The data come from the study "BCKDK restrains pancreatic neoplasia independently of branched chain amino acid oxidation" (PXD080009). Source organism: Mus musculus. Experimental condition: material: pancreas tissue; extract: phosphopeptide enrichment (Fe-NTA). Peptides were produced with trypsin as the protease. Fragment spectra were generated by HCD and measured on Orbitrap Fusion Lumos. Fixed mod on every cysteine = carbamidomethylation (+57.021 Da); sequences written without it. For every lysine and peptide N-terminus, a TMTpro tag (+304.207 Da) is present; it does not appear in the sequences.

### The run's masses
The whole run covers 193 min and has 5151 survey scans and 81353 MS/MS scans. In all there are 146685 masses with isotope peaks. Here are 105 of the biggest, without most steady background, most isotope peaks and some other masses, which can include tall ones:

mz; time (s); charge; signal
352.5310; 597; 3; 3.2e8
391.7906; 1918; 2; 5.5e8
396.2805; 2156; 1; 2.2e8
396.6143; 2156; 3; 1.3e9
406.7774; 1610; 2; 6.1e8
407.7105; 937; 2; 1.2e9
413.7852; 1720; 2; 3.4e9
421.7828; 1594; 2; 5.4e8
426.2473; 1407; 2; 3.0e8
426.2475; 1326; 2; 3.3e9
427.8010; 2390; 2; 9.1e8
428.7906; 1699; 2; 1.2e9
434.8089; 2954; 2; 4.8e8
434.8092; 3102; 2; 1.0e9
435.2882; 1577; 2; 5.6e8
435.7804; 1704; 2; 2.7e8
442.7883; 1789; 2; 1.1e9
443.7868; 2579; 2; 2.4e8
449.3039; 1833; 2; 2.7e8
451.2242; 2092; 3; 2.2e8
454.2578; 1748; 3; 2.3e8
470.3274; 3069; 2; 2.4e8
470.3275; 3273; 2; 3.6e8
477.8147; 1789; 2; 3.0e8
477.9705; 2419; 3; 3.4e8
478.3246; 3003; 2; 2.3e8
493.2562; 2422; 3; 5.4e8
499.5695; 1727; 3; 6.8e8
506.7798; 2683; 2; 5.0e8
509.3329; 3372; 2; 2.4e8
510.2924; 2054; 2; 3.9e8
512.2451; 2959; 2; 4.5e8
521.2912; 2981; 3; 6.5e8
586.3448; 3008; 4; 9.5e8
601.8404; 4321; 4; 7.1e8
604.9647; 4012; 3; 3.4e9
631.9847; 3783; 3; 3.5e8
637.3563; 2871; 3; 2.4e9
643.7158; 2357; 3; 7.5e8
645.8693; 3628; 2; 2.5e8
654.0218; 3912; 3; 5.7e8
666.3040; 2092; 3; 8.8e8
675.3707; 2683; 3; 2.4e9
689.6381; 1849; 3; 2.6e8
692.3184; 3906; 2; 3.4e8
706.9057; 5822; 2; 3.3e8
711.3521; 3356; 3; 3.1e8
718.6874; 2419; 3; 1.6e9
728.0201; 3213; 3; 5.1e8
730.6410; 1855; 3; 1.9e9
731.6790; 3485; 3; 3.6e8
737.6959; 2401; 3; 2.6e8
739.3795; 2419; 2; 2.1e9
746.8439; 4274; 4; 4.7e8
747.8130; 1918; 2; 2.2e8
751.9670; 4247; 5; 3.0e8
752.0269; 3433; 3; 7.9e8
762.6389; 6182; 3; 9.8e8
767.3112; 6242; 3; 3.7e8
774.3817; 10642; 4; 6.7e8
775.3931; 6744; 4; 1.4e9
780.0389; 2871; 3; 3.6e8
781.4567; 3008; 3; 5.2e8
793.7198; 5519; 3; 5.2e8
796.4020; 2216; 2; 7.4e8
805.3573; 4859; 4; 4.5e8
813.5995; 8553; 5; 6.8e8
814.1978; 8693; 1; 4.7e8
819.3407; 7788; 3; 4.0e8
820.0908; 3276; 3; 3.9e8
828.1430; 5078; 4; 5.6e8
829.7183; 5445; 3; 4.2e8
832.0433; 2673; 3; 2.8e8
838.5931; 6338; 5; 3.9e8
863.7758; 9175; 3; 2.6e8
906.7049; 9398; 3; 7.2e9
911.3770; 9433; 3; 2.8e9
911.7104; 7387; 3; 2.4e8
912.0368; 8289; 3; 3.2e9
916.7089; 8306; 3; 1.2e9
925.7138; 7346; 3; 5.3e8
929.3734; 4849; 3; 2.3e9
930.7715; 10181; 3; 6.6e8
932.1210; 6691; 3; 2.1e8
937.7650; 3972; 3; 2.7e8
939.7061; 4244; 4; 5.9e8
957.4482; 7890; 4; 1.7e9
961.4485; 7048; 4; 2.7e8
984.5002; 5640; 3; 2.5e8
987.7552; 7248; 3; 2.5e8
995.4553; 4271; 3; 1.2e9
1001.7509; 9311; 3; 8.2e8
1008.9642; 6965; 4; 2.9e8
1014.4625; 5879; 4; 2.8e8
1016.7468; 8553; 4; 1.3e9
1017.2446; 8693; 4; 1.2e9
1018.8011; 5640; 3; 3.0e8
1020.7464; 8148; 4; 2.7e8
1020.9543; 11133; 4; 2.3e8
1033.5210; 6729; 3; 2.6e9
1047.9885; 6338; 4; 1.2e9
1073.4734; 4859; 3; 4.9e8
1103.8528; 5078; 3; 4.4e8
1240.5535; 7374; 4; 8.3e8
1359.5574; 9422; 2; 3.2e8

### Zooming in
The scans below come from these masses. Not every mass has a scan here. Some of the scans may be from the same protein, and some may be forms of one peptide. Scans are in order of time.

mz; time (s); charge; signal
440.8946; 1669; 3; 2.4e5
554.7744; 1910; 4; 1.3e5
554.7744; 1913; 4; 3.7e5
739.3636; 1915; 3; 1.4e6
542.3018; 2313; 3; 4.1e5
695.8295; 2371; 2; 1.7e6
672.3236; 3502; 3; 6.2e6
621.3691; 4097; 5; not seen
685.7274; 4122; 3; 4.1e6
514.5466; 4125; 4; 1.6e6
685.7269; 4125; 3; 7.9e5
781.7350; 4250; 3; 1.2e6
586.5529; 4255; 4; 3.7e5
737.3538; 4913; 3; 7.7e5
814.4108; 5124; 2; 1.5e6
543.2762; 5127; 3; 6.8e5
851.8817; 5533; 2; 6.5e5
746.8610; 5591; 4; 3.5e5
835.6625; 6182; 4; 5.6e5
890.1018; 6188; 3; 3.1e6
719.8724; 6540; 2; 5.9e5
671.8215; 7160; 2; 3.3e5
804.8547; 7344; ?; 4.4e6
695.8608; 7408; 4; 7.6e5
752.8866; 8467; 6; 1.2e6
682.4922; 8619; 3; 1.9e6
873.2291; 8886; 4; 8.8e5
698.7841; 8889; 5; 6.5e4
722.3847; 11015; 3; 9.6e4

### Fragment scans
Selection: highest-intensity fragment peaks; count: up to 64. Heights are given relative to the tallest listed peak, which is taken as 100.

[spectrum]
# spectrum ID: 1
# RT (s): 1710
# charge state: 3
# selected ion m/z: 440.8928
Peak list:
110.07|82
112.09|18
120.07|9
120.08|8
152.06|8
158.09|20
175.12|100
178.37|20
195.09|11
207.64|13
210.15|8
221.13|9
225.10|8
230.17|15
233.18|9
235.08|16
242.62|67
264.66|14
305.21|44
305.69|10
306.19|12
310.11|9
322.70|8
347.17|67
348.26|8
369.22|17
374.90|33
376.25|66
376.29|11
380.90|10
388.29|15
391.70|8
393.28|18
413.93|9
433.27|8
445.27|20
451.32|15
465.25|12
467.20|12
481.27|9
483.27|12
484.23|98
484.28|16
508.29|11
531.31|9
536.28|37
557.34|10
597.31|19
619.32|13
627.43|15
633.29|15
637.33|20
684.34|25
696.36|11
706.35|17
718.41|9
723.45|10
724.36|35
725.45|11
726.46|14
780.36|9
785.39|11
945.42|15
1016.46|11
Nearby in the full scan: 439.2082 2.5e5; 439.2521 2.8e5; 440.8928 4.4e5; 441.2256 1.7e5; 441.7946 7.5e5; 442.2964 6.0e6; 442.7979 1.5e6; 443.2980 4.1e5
Putative peptide: ACTSIHGDR
Estimated confidence: 0.99
Interpreted peaks:
110.07: immonium H
112.09: immonium R-NH3
158.09: y(1)-NH3
175.12: y(1)
195.09: HG internal
242.62: y(4)++
305.21: tag ion
310.11: HGD internal
347.17: y(3)
348.26: a(1)
376.25: b(1)
467.20: y(4)-NH3
484.23: y(4)
508.29: a(2)
536.28: b(2)
597.31: y(5)
619.32: b(3)-H2O
637.33: b(3)
684.34: y(6)
696.36: a(4)
706.35: b(4)-H2O
724.36: b(4)
785.39: y(7)
945.42: y(8)

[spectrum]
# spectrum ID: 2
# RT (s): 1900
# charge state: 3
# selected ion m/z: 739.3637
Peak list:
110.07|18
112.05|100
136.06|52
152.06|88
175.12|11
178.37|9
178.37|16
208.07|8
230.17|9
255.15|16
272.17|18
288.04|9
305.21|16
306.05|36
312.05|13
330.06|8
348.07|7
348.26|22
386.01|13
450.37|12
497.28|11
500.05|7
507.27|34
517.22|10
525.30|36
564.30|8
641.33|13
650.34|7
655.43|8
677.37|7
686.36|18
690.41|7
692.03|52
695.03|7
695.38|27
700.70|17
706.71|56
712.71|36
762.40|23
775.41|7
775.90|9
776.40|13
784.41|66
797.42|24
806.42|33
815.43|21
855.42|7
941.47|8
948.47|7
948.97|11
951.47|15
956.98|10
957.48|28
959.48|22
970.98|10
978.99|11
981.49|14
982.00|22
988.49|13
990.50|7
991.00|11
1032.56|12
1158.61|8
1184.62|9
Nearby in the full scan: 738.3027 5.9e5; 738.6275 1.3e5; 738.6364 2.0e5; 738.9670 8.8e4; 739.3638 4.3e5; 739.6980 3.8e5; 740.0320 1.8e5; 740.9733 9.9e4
Putative peptide: SN[+0.9840]GPTHT[+79.9663]SPTRPTPQPR
Estimated confidence: 0.85
Interpreted peaks:
110.07: immonium H
175.12: y(1)
255.15: y(2)-NH3
272.17: y(2)
305.21: tag ion
497.28: y(4)
507.27: b(2)
525.30: y(9)++
564.30: b(3)
677.37: y(6)-H2O
695.38: y(6)
706.71: prec-H3PO4+++
762.40: b(5)
806.42: y(15)-H3PO4++
1032.56: y(9)-NH3

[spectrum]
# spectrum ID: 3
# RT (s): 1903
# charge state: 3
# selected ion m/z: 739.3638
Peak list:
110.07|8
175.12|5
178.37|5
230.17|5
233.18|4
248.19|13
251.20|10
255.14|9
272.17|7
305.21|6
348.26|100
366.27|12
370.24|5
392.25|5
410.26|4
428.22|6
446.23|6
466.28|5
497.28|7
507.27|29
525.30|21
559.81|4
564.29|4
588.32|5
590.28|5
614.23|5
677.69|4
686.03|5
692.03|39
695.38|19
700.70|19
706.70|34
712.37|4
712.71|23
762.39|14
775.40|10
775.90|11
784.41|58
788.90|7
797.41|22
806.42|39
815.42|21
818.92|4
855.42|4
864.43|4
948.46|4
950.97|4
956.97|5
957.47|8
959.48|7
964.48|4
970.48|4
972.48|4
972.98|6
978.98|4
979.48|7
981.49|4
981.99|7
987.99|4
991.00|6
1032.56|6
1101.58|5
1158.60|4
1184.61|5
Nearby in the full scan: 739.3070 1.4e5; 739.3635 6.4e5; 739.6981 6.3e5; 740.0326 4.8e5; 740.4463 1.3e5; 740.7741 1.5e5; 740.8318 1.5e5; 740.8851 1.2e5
The same precursor as scan 2 and at about the same time. A modification may sit on another residue here, which would move the fragments between the two sites. Shared peaks include scan 2's b(2), b(3), y(1), y(2), y(4), y(6) and y(9)++.
Putative peptide: SN[+0.9840]GPT[+79.9663]HTSPTRPTPQPR
Estimated confidence: 0.80
Interpreted peaks:
110.07: immonium H
175.12: y(1)
255.14: y(2)-NH3
272.17: y(2)
305.21: tag ion
392.25: b(1)
497.28: y(4)
507.27: b(2)
525.30: y(9)++
559.81: y(10)-H2O++
564.29: b(3)
695.38: y(6)
706.70: prec-H3PO4+++
712.37: b(11)-H3PO4++
806.42: y(15)-H3PO4++
855.42: y(15)++
1032.56: y(9)-NH3

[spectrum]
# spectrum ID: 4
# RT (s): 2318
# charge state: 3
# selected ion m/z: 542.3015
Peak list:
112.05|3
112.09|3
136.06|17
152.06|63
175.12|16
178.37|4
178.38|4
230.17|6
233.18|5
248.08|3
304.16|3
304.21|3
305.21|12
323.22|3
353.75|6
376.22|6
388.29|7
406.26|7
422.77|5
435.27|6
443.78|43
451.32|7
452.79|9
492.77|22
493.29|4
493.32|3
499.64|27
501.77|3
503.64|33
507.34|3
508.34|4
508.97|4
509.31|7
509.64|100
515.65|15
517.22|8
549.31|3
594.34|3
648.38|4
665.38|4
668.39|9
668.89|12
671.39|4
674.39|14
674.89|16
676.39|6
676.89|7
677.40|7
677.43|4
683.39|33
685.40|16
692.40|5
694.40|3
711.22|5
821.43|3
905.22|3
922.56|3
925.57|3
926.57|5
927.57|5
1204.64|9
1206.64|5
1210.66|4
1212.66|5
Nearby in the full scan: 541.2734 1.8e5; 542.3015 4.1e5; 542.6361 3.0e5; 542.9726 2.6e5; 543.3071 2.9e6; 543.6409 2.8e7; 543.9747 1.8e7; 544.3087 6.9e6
Putative peptide: TTSAS[+79.9663]SVKR
Estimated confidence: 0.55
Alternatives: TTSASS[+79.9663]VKR 0.45
Localization is not certain.
Interpreted peaks for the first candidate:
112.09: immonium R-NH3
175.12: y(1)
304.21: y(2)++
305.21: tag ion
353.75: y(3)++
406.26: b(1)
509.64: prec-H3PO4+++
594.34: b(3)
665.38: b(4)
821.43: b(6)-H3PO4

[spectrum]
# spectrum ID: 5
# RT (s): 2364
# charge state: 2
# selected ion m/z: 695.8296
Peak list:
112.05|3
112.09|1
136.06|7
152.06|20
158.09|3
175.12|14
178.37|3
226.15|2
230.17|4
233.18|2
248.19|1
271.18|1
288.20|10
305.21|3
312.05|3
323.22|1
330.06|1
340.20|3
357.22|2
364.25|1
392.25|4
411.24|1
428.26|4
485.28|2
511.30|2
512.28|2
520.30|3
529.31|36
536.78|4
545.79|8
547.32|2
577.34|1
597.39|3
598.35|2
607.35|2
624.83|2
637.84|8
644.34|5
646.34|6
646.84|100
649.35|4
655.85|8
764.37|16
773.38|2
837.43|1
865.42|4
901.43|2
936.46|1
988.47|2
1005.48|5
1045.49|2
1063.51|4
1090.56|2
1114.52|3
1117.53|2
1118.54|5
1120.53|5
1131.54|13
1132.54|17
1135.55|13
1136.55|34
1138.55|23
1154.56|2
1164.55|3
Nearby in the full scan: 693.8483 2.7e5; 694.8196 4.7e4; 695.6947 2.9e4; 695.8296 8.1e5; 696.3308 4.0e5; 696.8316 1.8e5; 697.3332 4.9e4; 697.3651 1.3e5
Putative peptide: SQEDTAS[+79.9663]LR
Estimated confidence: 0.99
Interpreted peaks:
112.09: immonium R-NH3
158.09: y(1)-NH3
175.12: y(1)
271.18: y(2)-NH3
288.20: y(2)
305.21: tag ion
357.22: y(3)-H3PO4
364.25: a(1)
392.25: b(1)
428.26: y(4)-H3PO4
520.30: b(2)
529.31: y(5)-H3PO4
644.34: y(6)-H3PO4
646.84: prec-H3PO4++
649.35: b(3)
764.37: b(4)
773.38: y(7)-H3PO4
837.43: a(5)
865.42: b(5)
901.43: y(8)-H3PO4
936.46: b(6)
1005.48: b(7)-H3PO4

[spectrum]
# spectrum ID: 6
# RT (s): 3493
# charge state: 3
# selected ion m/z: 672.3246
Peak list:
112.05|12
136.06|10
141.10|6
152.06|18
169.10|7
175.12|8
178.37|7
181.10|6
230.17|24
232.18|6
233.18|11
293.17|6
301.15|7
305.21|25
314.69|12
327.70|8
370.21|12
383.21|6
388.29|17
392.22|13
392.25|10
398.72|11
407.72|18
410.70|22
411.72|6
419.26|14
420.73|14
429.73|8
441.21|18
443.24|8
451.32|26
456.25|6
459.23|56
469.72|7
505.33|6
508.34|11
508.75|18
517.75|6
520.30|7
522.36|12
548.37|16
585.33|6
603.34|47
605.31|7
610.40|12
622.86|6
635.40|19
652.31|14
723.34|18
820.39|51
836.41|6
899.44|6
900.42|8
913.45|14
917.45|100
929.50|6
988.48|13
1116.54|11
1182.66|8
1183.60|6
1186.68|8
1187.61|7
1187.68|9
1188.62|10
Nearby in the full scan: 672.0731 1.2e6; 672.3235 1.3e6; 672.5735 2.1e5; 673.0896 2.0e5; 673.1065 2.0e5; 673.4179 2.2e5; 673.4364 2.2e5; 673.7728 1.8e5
Putative peptide: NTT[+79.9663]PTGAAPPAGMTSTR
Estimated confidence: 0.95
Interpreted peaks:
141.10: AP-CO internal
169.10: AP internal
175.12: y(1)
301.15: TGAA internal
305.21: tag ion
410.70: y(8)++
419.26: b(1)
459.23: y(9)++
520.30: b(2)
603.34: b(3)-H3PO4
652.31: y(6)
723.34: y(7)
820.39: y(8)
900.42: y(9)-NH3
917.45: y(9)
929.50: b(7)-H3PO4
988.48: y(10)
1116.54: y(12)

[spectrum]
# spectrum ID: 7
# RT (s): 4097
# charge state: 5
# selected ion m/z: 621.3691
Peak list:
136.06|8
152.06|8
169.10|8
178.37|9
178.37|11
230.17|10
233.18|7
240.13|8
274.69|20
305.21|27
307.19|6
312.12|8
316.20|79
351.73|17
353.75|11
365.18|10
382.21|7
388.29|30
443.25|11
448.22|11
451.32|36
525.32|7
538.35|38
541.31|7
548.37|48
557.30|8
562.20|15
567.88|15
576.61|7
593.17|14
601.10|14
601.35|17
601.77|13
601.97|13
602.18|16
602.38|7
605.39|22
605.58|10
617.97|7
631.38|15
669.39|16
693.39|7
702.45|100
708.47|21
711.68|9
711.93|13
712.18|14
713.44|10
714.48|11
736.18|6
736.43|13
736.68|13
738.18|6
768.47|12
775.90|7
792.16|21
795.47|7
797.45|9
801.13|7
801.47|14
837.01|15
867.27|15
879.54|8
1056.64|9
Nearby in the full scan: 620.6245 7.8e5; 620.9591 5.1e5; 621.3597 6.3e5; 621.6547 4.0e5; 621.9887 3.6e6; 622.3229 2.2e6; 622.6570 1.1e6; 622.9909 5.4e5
Putative peptide: RTS[+79.9663]PSKPSSAPALKPGPK
Estimated confidence: 0.85
Interpreted peaks:
169.10: AP internal
240.13: APA internal
274.69: y(2)++
305.21: tag ion
316.20: b(3)-H3PO4++
351.73: y(4)++
365.18: b(3)++
448.22: b(5)-H2O++
451.32: y(1)
548.37: y(2)
567.88: y(5)++
601.77: prec-H3PO4^5
601.97: prec-H3PO4^5 isotope
602.18: prec-H3PO4^5 2nd isotope
602.38: prec-H3PO4^5 3rd isotope
605.39: y(3)
617.97: prec-NH3^5
631.38: b(3)-H3PO4
702.45: y(4)
708.47: y(8)++
714.48: PALK internal
792.16: y(15)+++
795.47: b(10)-H3PO4++
801.13: b(14)+++
801.47: b(14)+++ isotope
879.54: y(12)++

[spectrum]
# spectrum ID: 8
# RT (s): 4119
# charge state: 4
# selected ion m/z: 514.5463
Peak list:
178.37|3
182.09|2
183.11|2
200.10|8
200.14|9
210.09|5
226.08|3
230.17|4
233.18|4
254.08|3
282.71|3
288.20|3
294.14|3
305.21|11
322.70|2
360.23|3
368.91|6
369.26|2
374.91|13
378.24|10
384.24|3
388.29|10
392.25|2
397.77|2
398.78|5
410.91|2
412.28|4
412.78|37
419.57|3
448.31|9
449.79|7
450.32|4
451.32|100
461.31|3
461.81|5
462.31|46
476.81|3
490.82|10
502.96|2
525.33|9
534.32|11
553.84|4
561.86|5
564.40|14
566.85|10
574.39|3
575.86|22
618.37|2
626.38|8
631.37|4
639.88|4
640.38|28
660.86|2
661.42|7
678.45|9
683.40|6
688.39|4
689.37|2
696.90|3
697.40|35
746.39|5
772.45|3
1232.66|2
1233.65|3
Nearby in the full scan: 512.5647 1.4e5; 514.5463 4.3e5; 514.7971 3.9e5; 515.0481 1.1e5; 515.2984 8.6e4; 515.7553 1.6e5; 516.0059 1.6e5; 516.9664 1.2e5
Putative peptide: SKVGS[+79.9663]TENIK
Estimated confidence: 0.95
Interpreted peaks:
282.71: y(2)++
305.21: tag ion
392.25: b(1)
412.78: b(2)++
451.32: y(1)
462.31: b(3)++
490.82: b(4)++
525.33: b(5)-H3PO4++
564.40: y(2)
575.86: b(6)-H3PO4++
640.38: b(7)-H3PO4++
661.42: y(3)-NH3
678.45: y(3)
689.37: b(7)++
697.40: b(8)-H3PO4++
746.39: b(8)++

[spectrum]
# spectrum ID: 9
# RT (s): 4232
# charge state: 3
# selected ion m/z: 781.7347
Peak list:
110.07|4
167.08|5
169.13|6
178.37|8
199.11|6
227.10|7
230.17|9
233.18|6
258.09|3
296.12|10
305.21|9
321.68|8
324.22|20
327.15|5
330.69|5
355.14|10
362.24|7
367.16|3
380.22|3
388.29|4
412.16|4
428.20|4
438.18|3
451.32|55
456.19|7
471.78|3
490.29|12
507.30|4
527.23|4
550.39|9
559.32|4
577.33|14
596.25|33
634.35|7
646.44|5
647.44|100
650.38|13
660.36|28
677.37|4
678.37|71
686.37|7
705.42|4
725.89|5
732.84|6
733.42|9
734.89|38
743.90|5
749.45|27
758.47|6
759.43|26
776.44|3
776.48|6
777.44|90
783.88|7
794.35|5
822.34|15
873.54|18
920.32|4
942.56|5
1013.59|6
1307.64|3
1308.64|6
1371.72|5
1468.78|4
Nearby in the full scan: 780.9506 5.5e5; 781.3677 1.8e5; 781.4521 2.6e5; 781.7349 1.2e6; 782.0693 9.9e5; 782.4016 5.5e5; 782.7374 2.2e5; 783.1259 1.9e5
Putative peptide: GQSTVPPCTAS[+79.9663]PEPVK
Estimated confidence: 0.99
Interpreted peaks:
199.11: PE-CO internal
227.10: PE internal
258.09: PC internal
305.21: tag ion
324.22: y(3)++
355.14: PPC internal
362.24: b(1)
451.32: y(1)
456.19: PPCT internal
471.78: y(6)-H3PO4++
490.29: b(2)
507.30: y(7)-H3PO4++
527.23: PPCTA internal
550.39: y(2)
559.32: b(3)-H2O
577.33: b(3)
647.44: y(3)
650.38: a(4)
660.36: b(4)-H2O
678.37: b(4)
686.37: y(10)-H3PO4++
734.89: y(11)-H3PO4++
749.45: a(5)
758.47: y(4)-H2O
759.43: b(5)-H2O
776.48: y(4)
777.44: b(5)
783.88: y(11)++
873.54: y(5)
942.56: y(6)-H3PO4
1013.59: y(7)-H3PO4
1371.72: y(10)-H3PO4
1468.78: y(11)-H3PO4

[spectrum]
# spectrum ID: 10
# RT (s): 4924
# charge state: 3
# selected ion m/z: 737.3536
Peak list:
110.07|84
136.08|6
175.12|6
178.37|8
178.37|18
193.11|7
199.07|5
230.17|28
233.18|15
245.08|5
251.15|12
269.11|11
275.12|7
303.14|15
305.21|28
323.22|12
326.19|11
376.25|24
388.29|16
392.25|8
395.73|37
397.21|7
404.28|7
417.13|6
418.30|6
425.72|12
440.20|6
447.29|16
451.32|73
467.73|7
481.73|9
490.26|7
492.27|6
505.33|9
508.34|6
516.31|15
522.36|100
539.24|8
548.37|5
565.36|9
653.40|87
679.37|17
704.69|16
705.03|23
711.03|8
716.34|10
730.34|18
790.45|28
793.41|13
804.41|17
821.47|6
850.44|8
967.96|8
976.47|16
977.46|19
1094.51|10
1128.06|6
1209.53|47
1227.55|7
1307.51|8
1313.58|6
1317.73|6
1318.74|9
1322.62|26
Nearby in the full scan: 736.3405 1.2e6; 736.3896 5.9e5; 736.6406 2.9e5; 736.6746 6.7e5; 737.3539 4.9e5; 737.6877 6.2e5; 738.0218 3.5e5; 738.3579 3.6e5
Putative peptide: AAS[+79.9663]YNGEDDLHMAK
Estimated confidence: 0.99
Interpreted peaks:
110.07: immonium H
136.08: immonium Y
245.08: ED internal
251.15: LH internal
269.11: HM internal
305.21: tag ion
376.25: b(1)
395.73: y(4)++
417.13: GEDD internal
447.29: b(2)
451.32: y(1)
505.33: y(2)-NH3
516.31: b(3)-H3PO4
522.36: y(2)
653.40: y(3)
679.37: b(4)-H3PO4
704.69: prec-H3PO4+++
705.03: prec-H3PO4+++ isotope
730.34: b(11)-H3PO4++
790.45: y(4)
793.41: b(5)-H3PO4
850.44: b(6)-H3PO4
1094.51: b(8)-H3PO4
1209.53: b(9)-H3PO4
1307.51: b(9)
1322.62: b(10)-H3PO4

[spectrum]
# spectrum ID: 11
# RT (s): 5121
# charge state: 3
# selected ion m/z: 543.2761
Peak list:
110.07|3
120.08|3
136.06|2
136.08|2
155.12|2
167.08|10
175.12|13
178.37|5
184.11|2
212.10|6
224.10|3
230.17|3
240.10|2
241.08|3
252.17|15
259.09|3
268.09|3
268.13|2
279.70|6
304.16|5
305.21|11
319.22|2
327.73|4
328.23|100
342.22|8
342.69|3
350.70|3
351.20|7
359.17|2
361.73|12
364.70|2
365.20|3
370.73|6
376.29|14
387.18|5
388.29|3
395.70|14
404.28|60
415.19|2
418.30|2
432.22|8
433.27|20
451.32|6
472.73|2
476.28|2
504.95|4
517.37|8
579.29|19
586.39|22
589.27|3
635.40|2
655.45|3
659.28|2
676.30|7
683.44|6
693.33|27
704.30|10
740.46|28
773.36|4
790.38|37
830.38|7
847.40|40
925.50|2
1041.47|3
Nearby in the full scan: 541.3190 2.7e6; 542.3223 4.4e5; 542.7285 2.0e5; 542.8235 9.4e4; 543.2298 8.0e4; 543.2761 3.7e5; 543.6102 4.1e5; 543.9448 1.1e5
Putative peptide: VIS[+79.9663]PGPNFQER
Estimated confidence: 0.99
Interpreted peaks:
120.08: immonium F
175.12: y(1)
184.11: PN-CO internal
212.10: PN internal
304.16: y(2)
305.21: tag ion
359.17: PNF internal
376.29: a(1)
387.18: y(6)-NH3++
395.70: y(6)++
404.28: b(1)
415.19: y(3)-NH3
432.22: y(3)
472.73: y(8)++
517.37: b(2)
579.29: y(4)
586.39: b(3)-H3PO4
676.30: y(5)-NH3
683.44: b(4)-H3PO4
693.33: y(5)
740.46: b(5)-H3PO4
773.36: y(6)-NH3
790.38: y(6)
830.38: y(7)-NH3
847.40: y(7)

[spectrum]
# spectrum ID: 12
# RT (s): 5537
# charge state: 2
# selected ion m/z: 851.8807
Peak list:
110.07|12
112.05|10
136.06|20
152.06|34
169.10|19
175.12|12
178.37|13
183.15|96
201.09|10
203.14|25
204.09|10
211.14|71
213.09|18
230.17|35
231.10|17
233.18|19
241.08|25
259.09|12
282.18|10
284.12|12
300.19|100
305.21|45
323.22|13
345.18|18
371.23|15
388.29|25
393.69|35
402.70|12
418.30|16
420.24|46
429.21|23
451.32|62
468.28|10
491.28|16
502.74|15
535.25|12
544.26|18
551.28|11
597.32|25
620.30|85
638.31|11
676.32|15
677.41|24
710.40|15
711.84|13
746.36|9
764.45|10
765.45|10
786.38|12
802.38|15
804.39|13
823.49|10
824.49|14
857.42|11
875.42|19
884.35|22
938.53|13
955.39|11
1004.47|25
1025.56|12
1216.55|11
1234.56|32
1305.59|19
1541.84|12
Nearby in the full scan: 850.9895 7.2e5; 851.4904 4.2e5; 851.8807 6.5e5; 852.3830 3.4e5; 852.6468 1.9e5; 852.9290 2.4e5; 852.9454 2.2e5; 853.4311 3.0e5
Putative peptide: DMS[+79.9663]PSAETEAPLA
Estimated confidence: 0.95
Interpreted peaks:
203.14: y(2)
282.18: y(3)-H2O
300.19: y(3)
305.21: tag ion
371.23: y(4)
420.24: b(1)
551.28: b(2)
620.30: b(3)-H3PO4
804.39: b(5)-H3PO4
875.42: b(6)-H3PO4
884.35: b(5)-H2O
955.39: b(6)-H2O
1004.47: b(7)-H3PO4
1234.56: b(9)-H3PO4
1305.59: b(10)-H3PO4

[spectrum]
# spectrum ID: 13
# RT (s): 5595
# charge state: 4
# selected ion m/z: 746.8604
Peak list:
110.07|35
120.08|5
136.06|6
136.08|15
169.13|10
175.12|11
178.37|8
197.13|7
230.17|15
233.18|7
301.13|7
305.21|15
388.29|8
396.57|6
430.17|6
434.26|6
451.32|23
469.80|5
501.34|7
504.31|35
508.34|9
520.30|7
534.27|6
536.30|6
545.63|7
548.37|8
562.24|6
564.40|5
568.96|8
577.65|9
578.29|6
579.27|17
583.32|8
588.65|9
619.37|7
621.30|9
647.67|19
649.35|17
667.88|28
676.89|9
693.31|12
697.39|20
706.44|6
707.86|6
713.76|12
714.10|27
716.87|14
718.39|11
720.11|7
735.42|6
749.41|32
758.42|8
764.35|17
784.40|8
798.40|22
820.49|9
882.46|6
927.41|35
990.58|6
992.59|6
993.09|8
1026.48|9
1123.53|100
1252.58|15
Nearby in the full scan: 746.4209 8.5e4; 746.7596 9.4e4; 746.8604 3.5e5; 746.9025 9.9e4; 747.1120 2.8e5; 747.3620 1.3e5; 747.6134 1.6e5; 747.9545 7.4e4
Putative peptide: NSKS[+79.9663]PTEYHEPVYANPFCR
Estimated confidence: 0.95
Interpreted peaks:
110.07: immonium H
120.08: immonium F
136.08: immonium Y
169.13: PV-CO internal
175.12: y(1)
197.13: PV internal
301.13: YH internal
305.21: tag ion
430.17: EYH internal
469.80: b(3)++
504.31: b(4)-H3PO4++
562.24: y(4)-NH3
578.29: b(9)+++
579.27: y(4)
621.30: b(10)+++
667.88: b(7)-H3PO4++
693.31: y(5)
707.86: b(7)-H2O++
716.87: b(7)++
749.41: b(8)-H3PO4++
764.35: y(6)
798.40: b(8)++
882.46: b(10)-H3PO4++
927.41: y(7)
1026.48: y(8)
1123.53: y(9)
1252.58: y(10)

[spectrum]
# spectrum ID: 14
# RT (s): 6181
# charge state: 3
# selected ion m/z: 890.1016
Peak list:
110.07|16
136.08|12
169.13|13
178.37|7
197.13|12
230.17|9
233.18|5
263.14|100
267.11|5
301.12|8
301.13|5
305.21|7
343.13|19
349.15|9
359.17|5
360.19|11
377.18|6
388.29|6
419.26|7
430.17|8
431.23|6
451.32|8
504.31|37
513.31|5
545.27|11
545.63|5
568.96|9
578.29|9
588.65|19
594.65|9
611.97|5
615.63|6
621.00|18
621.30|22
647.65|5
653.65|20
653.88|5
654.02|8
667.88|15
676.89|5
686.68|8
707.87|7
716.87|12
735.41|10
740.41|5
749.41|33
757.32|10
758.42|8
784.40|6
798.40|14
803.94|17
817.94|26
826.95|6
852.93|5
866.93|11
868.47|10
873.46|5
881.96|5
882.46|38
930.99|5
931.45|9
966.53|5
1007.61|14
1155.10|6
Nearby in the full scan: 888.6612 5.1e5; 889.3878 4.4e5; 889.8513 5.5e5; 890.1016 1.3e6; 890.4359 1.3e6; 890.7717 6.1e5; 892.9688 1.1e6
Relative to scan 13, the neutral mass is about 316.13 Da lighter. Shared peaks include that scan's b(7)++ and b(8)++. Moved by the same mass: that scan's y(4) to 263.14 (y(2) here), y(5) to 377.18 (y(3) here).
Putative peptide: NSKS[+79.9663]PTEYHEPVYANPF
Estimated confidence: 0.90
Alternatives: NS[+79.9663]KSPTEYHEPVYANPF 0.10
Localization is not certain.
Interpreted peaks for the first candidate:
110.07: immonium H
136.08: immonium Y
169.13: PV-CO internal
197.13: PV internal
263.14: y(2)
267.11: HE internal
301.13: YH internal
305.21: tag ion
349.15: YAN internal
359.17: y(3)-H2O
360.19: PVY internal
377.18: y(3)
419.26: b(1)
430.17: EYH internal
431.23: PVYA internal
504.31: b(4)-H3PO4++
545.27: PVYAN internal
667.88: b(7)-H3PO4++
707.87: b(7)-H2O++
716.87: b(7)++
749.41: b(8)-H3PO4++
757.32: PTEYHE internal
798.40: b(8)++
817.94: b(9)-H3PO4++
866.93: b(9)++
882.46: b(10)-H3PO4++
930.99: b(11)-H3PO4++
931.45: b(10)++
1007.61: b(4)-H3PO4

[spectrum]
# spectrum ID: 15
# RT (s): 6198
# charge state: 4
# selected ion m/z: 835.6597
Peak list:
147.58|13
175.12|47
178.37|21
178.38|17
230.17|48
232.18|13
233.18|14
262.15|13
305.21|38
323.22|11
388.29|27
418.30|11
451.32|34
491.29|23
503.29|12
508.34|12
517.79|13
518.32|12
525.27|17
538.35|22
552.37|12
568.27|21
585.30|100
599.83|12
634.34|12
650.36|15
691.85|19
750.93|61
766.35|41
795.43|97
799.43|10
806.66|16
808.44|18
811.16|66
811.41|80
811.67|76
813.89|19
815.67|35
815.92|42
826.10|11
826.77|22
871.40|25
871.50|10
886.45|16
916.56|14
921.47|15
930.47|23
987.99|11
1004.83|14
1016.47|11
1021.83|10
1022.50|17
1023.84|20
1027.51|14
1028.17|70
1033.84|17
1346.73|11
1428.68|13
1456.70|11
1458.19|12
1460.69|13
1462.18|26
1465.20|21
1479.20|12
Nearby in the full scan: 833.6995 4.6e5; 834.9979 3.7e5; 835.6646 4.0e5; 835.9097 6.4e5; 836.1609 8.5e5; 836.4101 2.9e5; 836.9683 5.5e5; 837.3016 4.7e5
Putative peptide: WCDKS[+79.9663]DEDDWSKPLPPSER
Estimated confidence: 0.99
Interpreted peaks:
175.12: y(1)
305.21: tag ion
491.29: b(1)
568.27: y(5)-NH3
585.30: y(5)
599.83: b(4)++
634.34: b(5)-H3PO4++
691.85: b(6)-H3PO4++
750.93: y(10)++
766.35: b(3)
795.43: y(7)
808.44: y(11)++
811.16: prec-H3PO4++++
811.41: prec-H3PO4++++ isotope
811.67: prec-H3PO4++++ 2nd isotope
813.89: b(8)-H3PO4++
871.40: b(9)-H3PO4++
921.47: y(13)-H2O++
930.47: y(13)++
987.99: y(14)++
1022.50: y(15)-H3PO4++

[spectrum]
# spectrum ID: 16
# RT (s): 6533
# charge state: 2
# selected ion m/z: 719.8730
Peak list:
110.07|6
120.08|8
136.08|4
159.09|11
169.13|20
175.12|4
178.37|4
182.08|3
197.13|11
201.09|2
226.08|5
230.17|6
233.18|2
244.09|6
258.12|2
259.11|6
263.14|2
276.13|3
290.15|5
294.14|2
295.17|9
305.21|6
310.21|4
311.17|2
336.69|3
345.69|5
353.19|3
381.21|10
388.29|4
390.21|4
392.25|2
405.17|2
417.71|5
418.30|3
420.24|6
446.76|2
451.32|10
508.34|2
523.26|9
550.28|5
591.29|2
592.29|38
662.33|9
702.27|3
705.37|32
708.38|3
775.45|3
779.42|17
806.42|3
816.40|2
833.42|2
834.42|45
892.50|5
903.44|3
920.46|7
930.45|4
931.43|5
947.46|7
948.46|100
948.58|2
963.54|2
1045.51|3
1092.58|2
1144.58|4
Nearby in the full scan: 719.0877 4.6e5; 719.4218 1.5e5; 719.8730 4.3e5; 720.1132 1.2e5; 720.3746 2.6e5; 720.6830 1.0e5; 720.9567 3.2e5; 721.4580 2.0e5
Putative peptide: DGDLENPVLY
Estimated confidence: 0.99
Interpreted peaks:
136.08: immonium Y
169.13: PV-CO internal
182.08: y(1)
197.13: PV internal
226.08: EN-H2O internal
244.09: EN internal
295.17: y(2)
305.21: tag ion
310.21: PVL internal
311.17: NPV internal
392.25: a(1)
420.24: b(1)
592.29: b(3)
705.37: b(4)
806.42: a(5)
816.40: b(5)-H2O
834.42: b(5)
920.46: a(6)
930.45: b(6)-H2O
931.43: b(6)-NH3
948.46: b(6)
1045.51: b(7)
1144.58: b(8)

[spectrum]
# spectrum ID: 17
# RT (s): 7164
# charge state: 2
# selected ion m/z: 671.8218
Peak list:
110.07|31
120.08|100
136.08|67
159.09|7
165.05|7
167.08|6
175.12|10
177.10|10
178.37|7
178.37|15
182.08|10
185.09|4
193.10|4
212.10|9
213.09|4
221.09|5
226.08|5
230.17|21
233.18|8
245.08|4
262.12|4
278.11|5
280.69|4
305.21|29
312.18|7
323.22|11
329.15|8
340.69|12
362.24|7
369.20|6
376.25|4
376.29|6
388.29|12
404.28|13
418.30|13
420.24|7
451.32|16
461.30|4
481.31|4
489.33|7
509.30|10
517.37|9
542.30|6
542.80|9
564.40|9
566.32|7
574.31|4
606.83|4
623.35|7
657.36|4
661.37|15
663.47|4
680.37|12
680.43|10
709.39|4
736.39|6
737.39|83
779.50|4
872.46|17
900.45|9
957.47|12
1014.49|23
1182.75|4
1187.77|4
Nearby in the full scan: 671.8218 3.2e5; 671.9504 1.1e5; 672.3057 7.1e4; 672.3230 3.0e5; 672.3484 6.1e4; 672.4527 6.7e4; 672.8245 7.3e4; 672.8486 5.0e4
Putative peptide: GFGGGGYGGFY
Estimated confidence: 0.99
Interpreted peaks:
120.08: immonium F
136.08: immonium Y
182.08: y(1)
193.10: GY-CO internal
221.09: GY internal
262.12: FGG internal
278.11: GGY internal
305.21: tag ion
329.15: y(2)
362.24: b(1)
481.31: a(2)
509.30: b(2)
566.32: b(3)
623.35: b(4)
680.37: b(5)
709.39: a(6)
737.39: b(6)
872.46: a(7)
900.45: b(7)
957.47: b(8)
1014.49: b(9)

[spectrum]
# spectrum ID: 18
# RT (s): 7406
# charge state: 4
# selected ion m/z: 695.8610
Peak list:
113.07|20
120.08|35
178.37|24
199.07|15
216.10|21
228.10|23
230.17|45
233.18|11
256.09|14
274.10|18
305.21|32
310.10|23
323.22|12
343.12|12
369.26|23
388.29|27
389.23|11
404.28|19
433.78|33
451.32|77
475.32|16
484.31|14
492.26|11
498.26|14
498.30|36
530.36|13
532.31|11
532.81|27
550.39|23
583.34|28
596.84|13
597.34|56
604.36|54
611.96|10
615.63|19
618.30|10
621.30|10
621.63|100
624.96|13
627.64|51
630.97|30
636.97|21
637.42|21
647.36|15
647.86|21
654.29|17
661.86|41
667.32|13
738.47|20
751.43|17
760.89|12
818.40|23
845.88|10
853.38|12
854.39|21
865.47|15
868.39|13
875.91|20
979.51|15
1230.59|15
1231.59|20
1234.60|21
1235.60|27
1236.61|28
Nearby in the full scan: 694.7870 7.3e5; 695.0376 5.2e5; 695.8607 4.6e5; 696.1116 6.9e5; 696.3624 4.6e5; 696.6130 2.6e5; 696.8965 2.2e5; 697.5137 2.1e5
Putative peptide: VAEFNNVT[+79.9663]PLSEEEVTSVK
Estimated confidence: 0.85
Alternatives: VAEFNNVTPLS[+79.9663]EEEVTSVK 0.15
Localization is not certain.
Interpreted peaks for the first candidate:
120.08: immonium F
305.21: tag ion
404.28: b(1)
451.32: y(1)
475.32: b(2)
550.39: y(2)
604.36: b(3)
637.42: y(3)
738.47: y(4)
751.43: b(4)
865.47: b(5)
979.51: b(6)

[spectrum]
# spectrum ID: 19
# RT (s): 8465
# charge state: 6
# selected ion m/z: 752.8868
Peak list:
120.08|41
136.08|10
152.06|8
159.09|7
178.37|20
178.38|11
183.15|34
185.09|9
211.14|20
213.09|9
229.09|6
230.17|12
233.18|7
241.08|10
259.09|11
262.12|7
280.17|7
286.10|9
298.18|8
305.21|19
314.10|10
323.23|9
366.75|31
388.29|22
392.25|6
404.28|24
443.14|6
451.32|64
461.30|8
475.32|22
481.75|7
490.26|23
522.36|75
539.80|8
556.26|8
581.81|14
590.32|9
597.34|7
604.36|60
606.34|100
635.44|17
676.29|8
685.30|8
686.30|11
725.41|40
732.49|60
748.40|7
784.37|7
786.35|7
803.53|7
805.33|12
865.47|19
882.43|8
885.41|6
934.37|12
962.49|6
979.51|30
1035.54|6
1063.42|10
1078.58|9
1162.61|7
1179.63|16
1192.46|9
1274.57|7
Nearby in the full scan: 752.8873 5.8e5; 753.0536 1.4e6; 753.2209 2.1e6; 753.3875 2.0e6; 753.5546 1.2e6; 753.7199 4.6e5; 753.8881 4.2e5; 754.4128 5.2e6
Putative peptide: VAEFNNVTPLSEEEVTSVKDMS[+79.9663]PSAETEAPLAK
Estimated confidence: 0.40
Alternatives: VAEFNNVTPLSEEEVTSVKDMSPSAET[+79.9663]EAPLAK 0.15; VAEFNNVTPLS[+79.9663]EEEVTSVKDMSPSAETEAPLAK 0.10; VAEFNNVTPLSEEEVTSVKDMSPS[+79.9663]AETEAPLAK 0.10
Localization is not certain.
Interpreted peaks for the first candidate:
120.08: immonium F
183.15: PL-CO internal
185.09: PS internal
211.14: PL internal
229.09: NN internal
241.08: EE-H2O internal
259.09: EE internal
262.12: FN internal
280.17: VTP-H2O internal
298.18: VTP internal
305.21: tag ion
366.75: y(4)++
404.28: b(1)
451.32: y(1)
475.32: b(2)
522.36: y(2)
556.26: PLSEE internal
604.36: b(3)
635.44: y(3)
685.30: PLSEEE internal
732.49: y(4)
803.53: y(5)
865.47: b(5)
962.49: b(6)-NH3
979.51: b(6)
1078.58: b(7)
1162.61: b(8)-NH3
1179.63: b(8)

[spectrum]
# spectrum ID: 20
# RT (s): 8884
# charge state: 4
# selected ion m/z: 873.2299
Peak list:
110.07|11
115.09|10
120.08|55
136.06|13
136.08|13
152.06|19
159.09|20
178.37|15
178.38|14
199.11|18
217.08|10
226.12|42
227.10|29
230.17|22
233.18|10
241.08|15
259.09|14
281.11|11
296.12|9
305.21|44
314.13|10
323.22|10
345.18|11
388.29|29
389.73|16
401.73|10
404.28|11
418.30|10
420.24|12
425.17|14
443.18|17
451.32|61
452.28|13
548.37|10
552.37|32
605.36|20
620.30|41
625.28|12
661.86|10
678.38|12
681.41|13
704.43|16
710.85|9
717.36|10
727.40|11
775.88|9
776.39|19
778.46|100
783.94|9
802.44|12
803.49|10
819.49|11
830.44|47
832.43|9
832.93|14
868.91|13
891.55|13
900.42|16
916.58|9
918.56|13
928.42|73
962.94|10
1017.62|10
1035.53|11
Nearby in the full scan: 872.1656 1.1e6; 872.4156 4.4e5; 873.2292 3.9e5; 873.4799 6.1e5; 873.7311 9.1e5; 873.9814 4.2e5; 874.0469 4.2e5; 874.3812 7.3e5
Putative peptide: DMS[+79.9663]PLPESEVTLGKDVVILPETK
Estimated confidence: 0.90
Interpreted peaks:
296.12: PES-H2O internal
305.21: tag ion
314.13: PES internal
389.73: y(4)++
420.24: b(1)
443.18: PESE internal
451.32: y(1)
552.37: y(2)
605.36: GKD internal
620.30: b(3)-H3PO4
681.41: y(3)
704.43: GKDV internal
717.36: b(4)-H3PO4
778.46: y(4)
830.44: b(5)-H3PO4
891.55: y(5)
900.42: a(5)
928.42: b(5)

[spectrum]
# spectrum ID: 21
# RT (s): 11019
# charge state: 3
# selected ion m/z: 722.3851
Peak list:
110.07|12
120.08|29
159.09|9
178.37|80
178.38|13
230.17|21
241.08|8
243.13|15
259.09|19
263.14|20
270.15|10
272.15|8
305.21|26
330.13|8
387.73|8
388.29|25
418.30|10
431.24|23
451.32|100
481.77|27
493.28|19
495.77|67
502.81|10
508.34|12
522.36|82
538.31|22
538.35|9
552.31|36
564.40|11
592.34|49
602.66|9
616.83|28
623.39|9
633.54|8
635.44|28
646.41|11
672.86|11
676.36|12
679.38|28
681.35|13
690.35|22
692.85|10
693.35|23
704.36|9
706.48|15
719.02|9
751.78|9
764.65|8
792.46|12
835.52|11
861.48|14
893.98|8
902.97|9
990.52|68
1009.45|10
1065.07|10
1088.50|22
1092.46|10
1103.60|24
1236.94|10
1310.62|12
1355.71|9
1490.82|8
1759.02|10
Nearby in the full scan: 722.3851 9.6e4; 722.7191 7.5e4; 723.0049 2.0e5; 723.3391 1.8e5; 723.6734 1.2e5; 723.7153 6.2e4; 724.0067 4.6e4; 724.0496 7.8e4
Putative peptide: GMVSLS[+79.9663]EIEEALAK
Estimated confidence: 0.99
Interpreted peaks:
305.21: tag ion
330.13: EEA internal
451.32: y(1)
493.28: b(2)
522.36: y(2)
592.34: b(3)
635.44: y(3)
679.38: b(4)
706.48: y(4)
792.46: b(5)
835.52: y(5)
861.48: b(6)-H3PO4
990.52: b(7)-H3PO4
1088.50: b(7)
1103.60: b(8)-H3PO4

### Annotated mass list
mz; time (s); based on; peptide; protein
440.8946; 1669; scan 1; ACTSIHGDR; Ddx3x (or a close relative)
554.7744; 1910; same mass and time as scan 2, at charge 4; SN[+0.9840]GPTHT[+79.9663]SPTRPTPQPR; Palmd
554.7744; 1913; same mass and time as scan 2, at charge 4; SN[+0.9840]GPTHT[+79.9663]SPTRPTPQPR; Palmd
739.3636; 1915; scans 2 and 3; SN[+0.9840]GPTHT[+79.9663]SPTRPTPQPR; Palmd
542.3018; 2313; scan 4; TTSAS[+79.9663]SVKR (site uncertain); Map4
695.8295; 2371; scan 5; SQEDTAS[+79.9663]LR; Dsg2
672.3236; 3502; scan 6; NTT[+79.9663]PTGAAPPAGMTSTR; Map4
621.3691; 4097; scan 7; RTS[+79.9663]PSKPSSAPALKPGPK; Map4
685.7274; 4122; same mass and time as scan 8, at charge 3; SKVGS[+79.9663]TENIK; Map4
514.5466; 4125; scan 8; SKVGS[+79.9663]TENIK; Map4
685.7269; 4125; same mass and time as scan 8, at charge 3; SKVGS[+79.9663]TENIK; Map4
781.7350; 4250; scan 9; GQSTVPPCTAS[+79.9663]PEPVK; Map4
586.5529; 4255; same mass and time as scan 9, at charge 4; GQSTVPPCTAS[+79.9663]PEPVK; Map4
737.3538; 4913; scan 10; AAS[+79.9663]YNGEDDLHMAK; Dsg2
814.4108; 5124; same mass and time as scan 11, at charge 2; VIS[+79.9663]PGPNFQER; Palmd
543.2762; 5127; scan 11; VIS[+79.9663]PGPNFQER; Palmd
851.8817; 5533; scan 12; DMS[+79.9663]PSAETEAPLA; Map4
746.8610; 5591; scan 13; NSKS[+79.9663]PTEYHEPVYANPFCR; Palmd
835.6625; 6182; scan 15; WCDKS[+79.9663]DEDDWSKPLPPSER; Ddx3x
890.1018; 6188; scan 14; NSKS[+79.9663]PTEYHEPVYANPF (site uncertain); Palmd
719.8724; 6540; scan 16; DGDLENPVLY; Erp29
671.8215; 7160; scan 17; GFGGGGYGGFY; Ddx3x (or a close relative)
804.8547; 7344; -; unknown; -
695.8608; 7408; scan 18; VAEFNNVT[+79.9663]PLSEEEVTSVK (site uncertain); Map4
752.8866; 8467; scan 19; VAEFNNVTPLSEEEVTSVKDMS[+79.9663]PSAETEAPLAK (only a guess); Map4, if the peptide is right
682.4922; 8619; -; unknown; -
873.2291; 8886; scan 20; DMS[+79.9663]PLPESEVTLGKDVVILPETK; Map4
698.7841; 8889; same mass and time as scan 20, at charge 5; DMS[+79.9663]PLPESEVTLGKDVVILPETK; Map4
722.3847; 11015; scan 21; GMVSLS[+79.9663]EIEEALAK; Map4

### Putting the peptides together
- Scans 1, 15 and 17: 3 peptides of ATP-dependent RNA helicase DDX3X (Ddx3x, Q62167). These scans cover residues 127-145, 467-475 and 633-643 of its 662 residues. 2 of the peptides could also come from a close relative.
- Scans 2, 11, 13 and 14: 4 peptides of Palmdelphin (Palmd, Q9JHU2). These scans cover residues 249-267, 276-286 and 314-330 of its 551 residues. Scan 3 may belong here too.
- Scans 4, 6, 7, 8, 9, 12, 18, 20 and 21: 9 peptides of Microtubule-associated protein 4 (Map4, P27546). These scans cover residues 378-391, 473-527, 588-603, 758-775, 836-861 and 910-919 of its 1125 residues. Scan 19 may belong here too.
- Scans 5 and 10: 2 peptides of Desmoglein-2 (Dsg2, O55111). These scans cover residues 784-797 and 804-812 of its 1122 residues.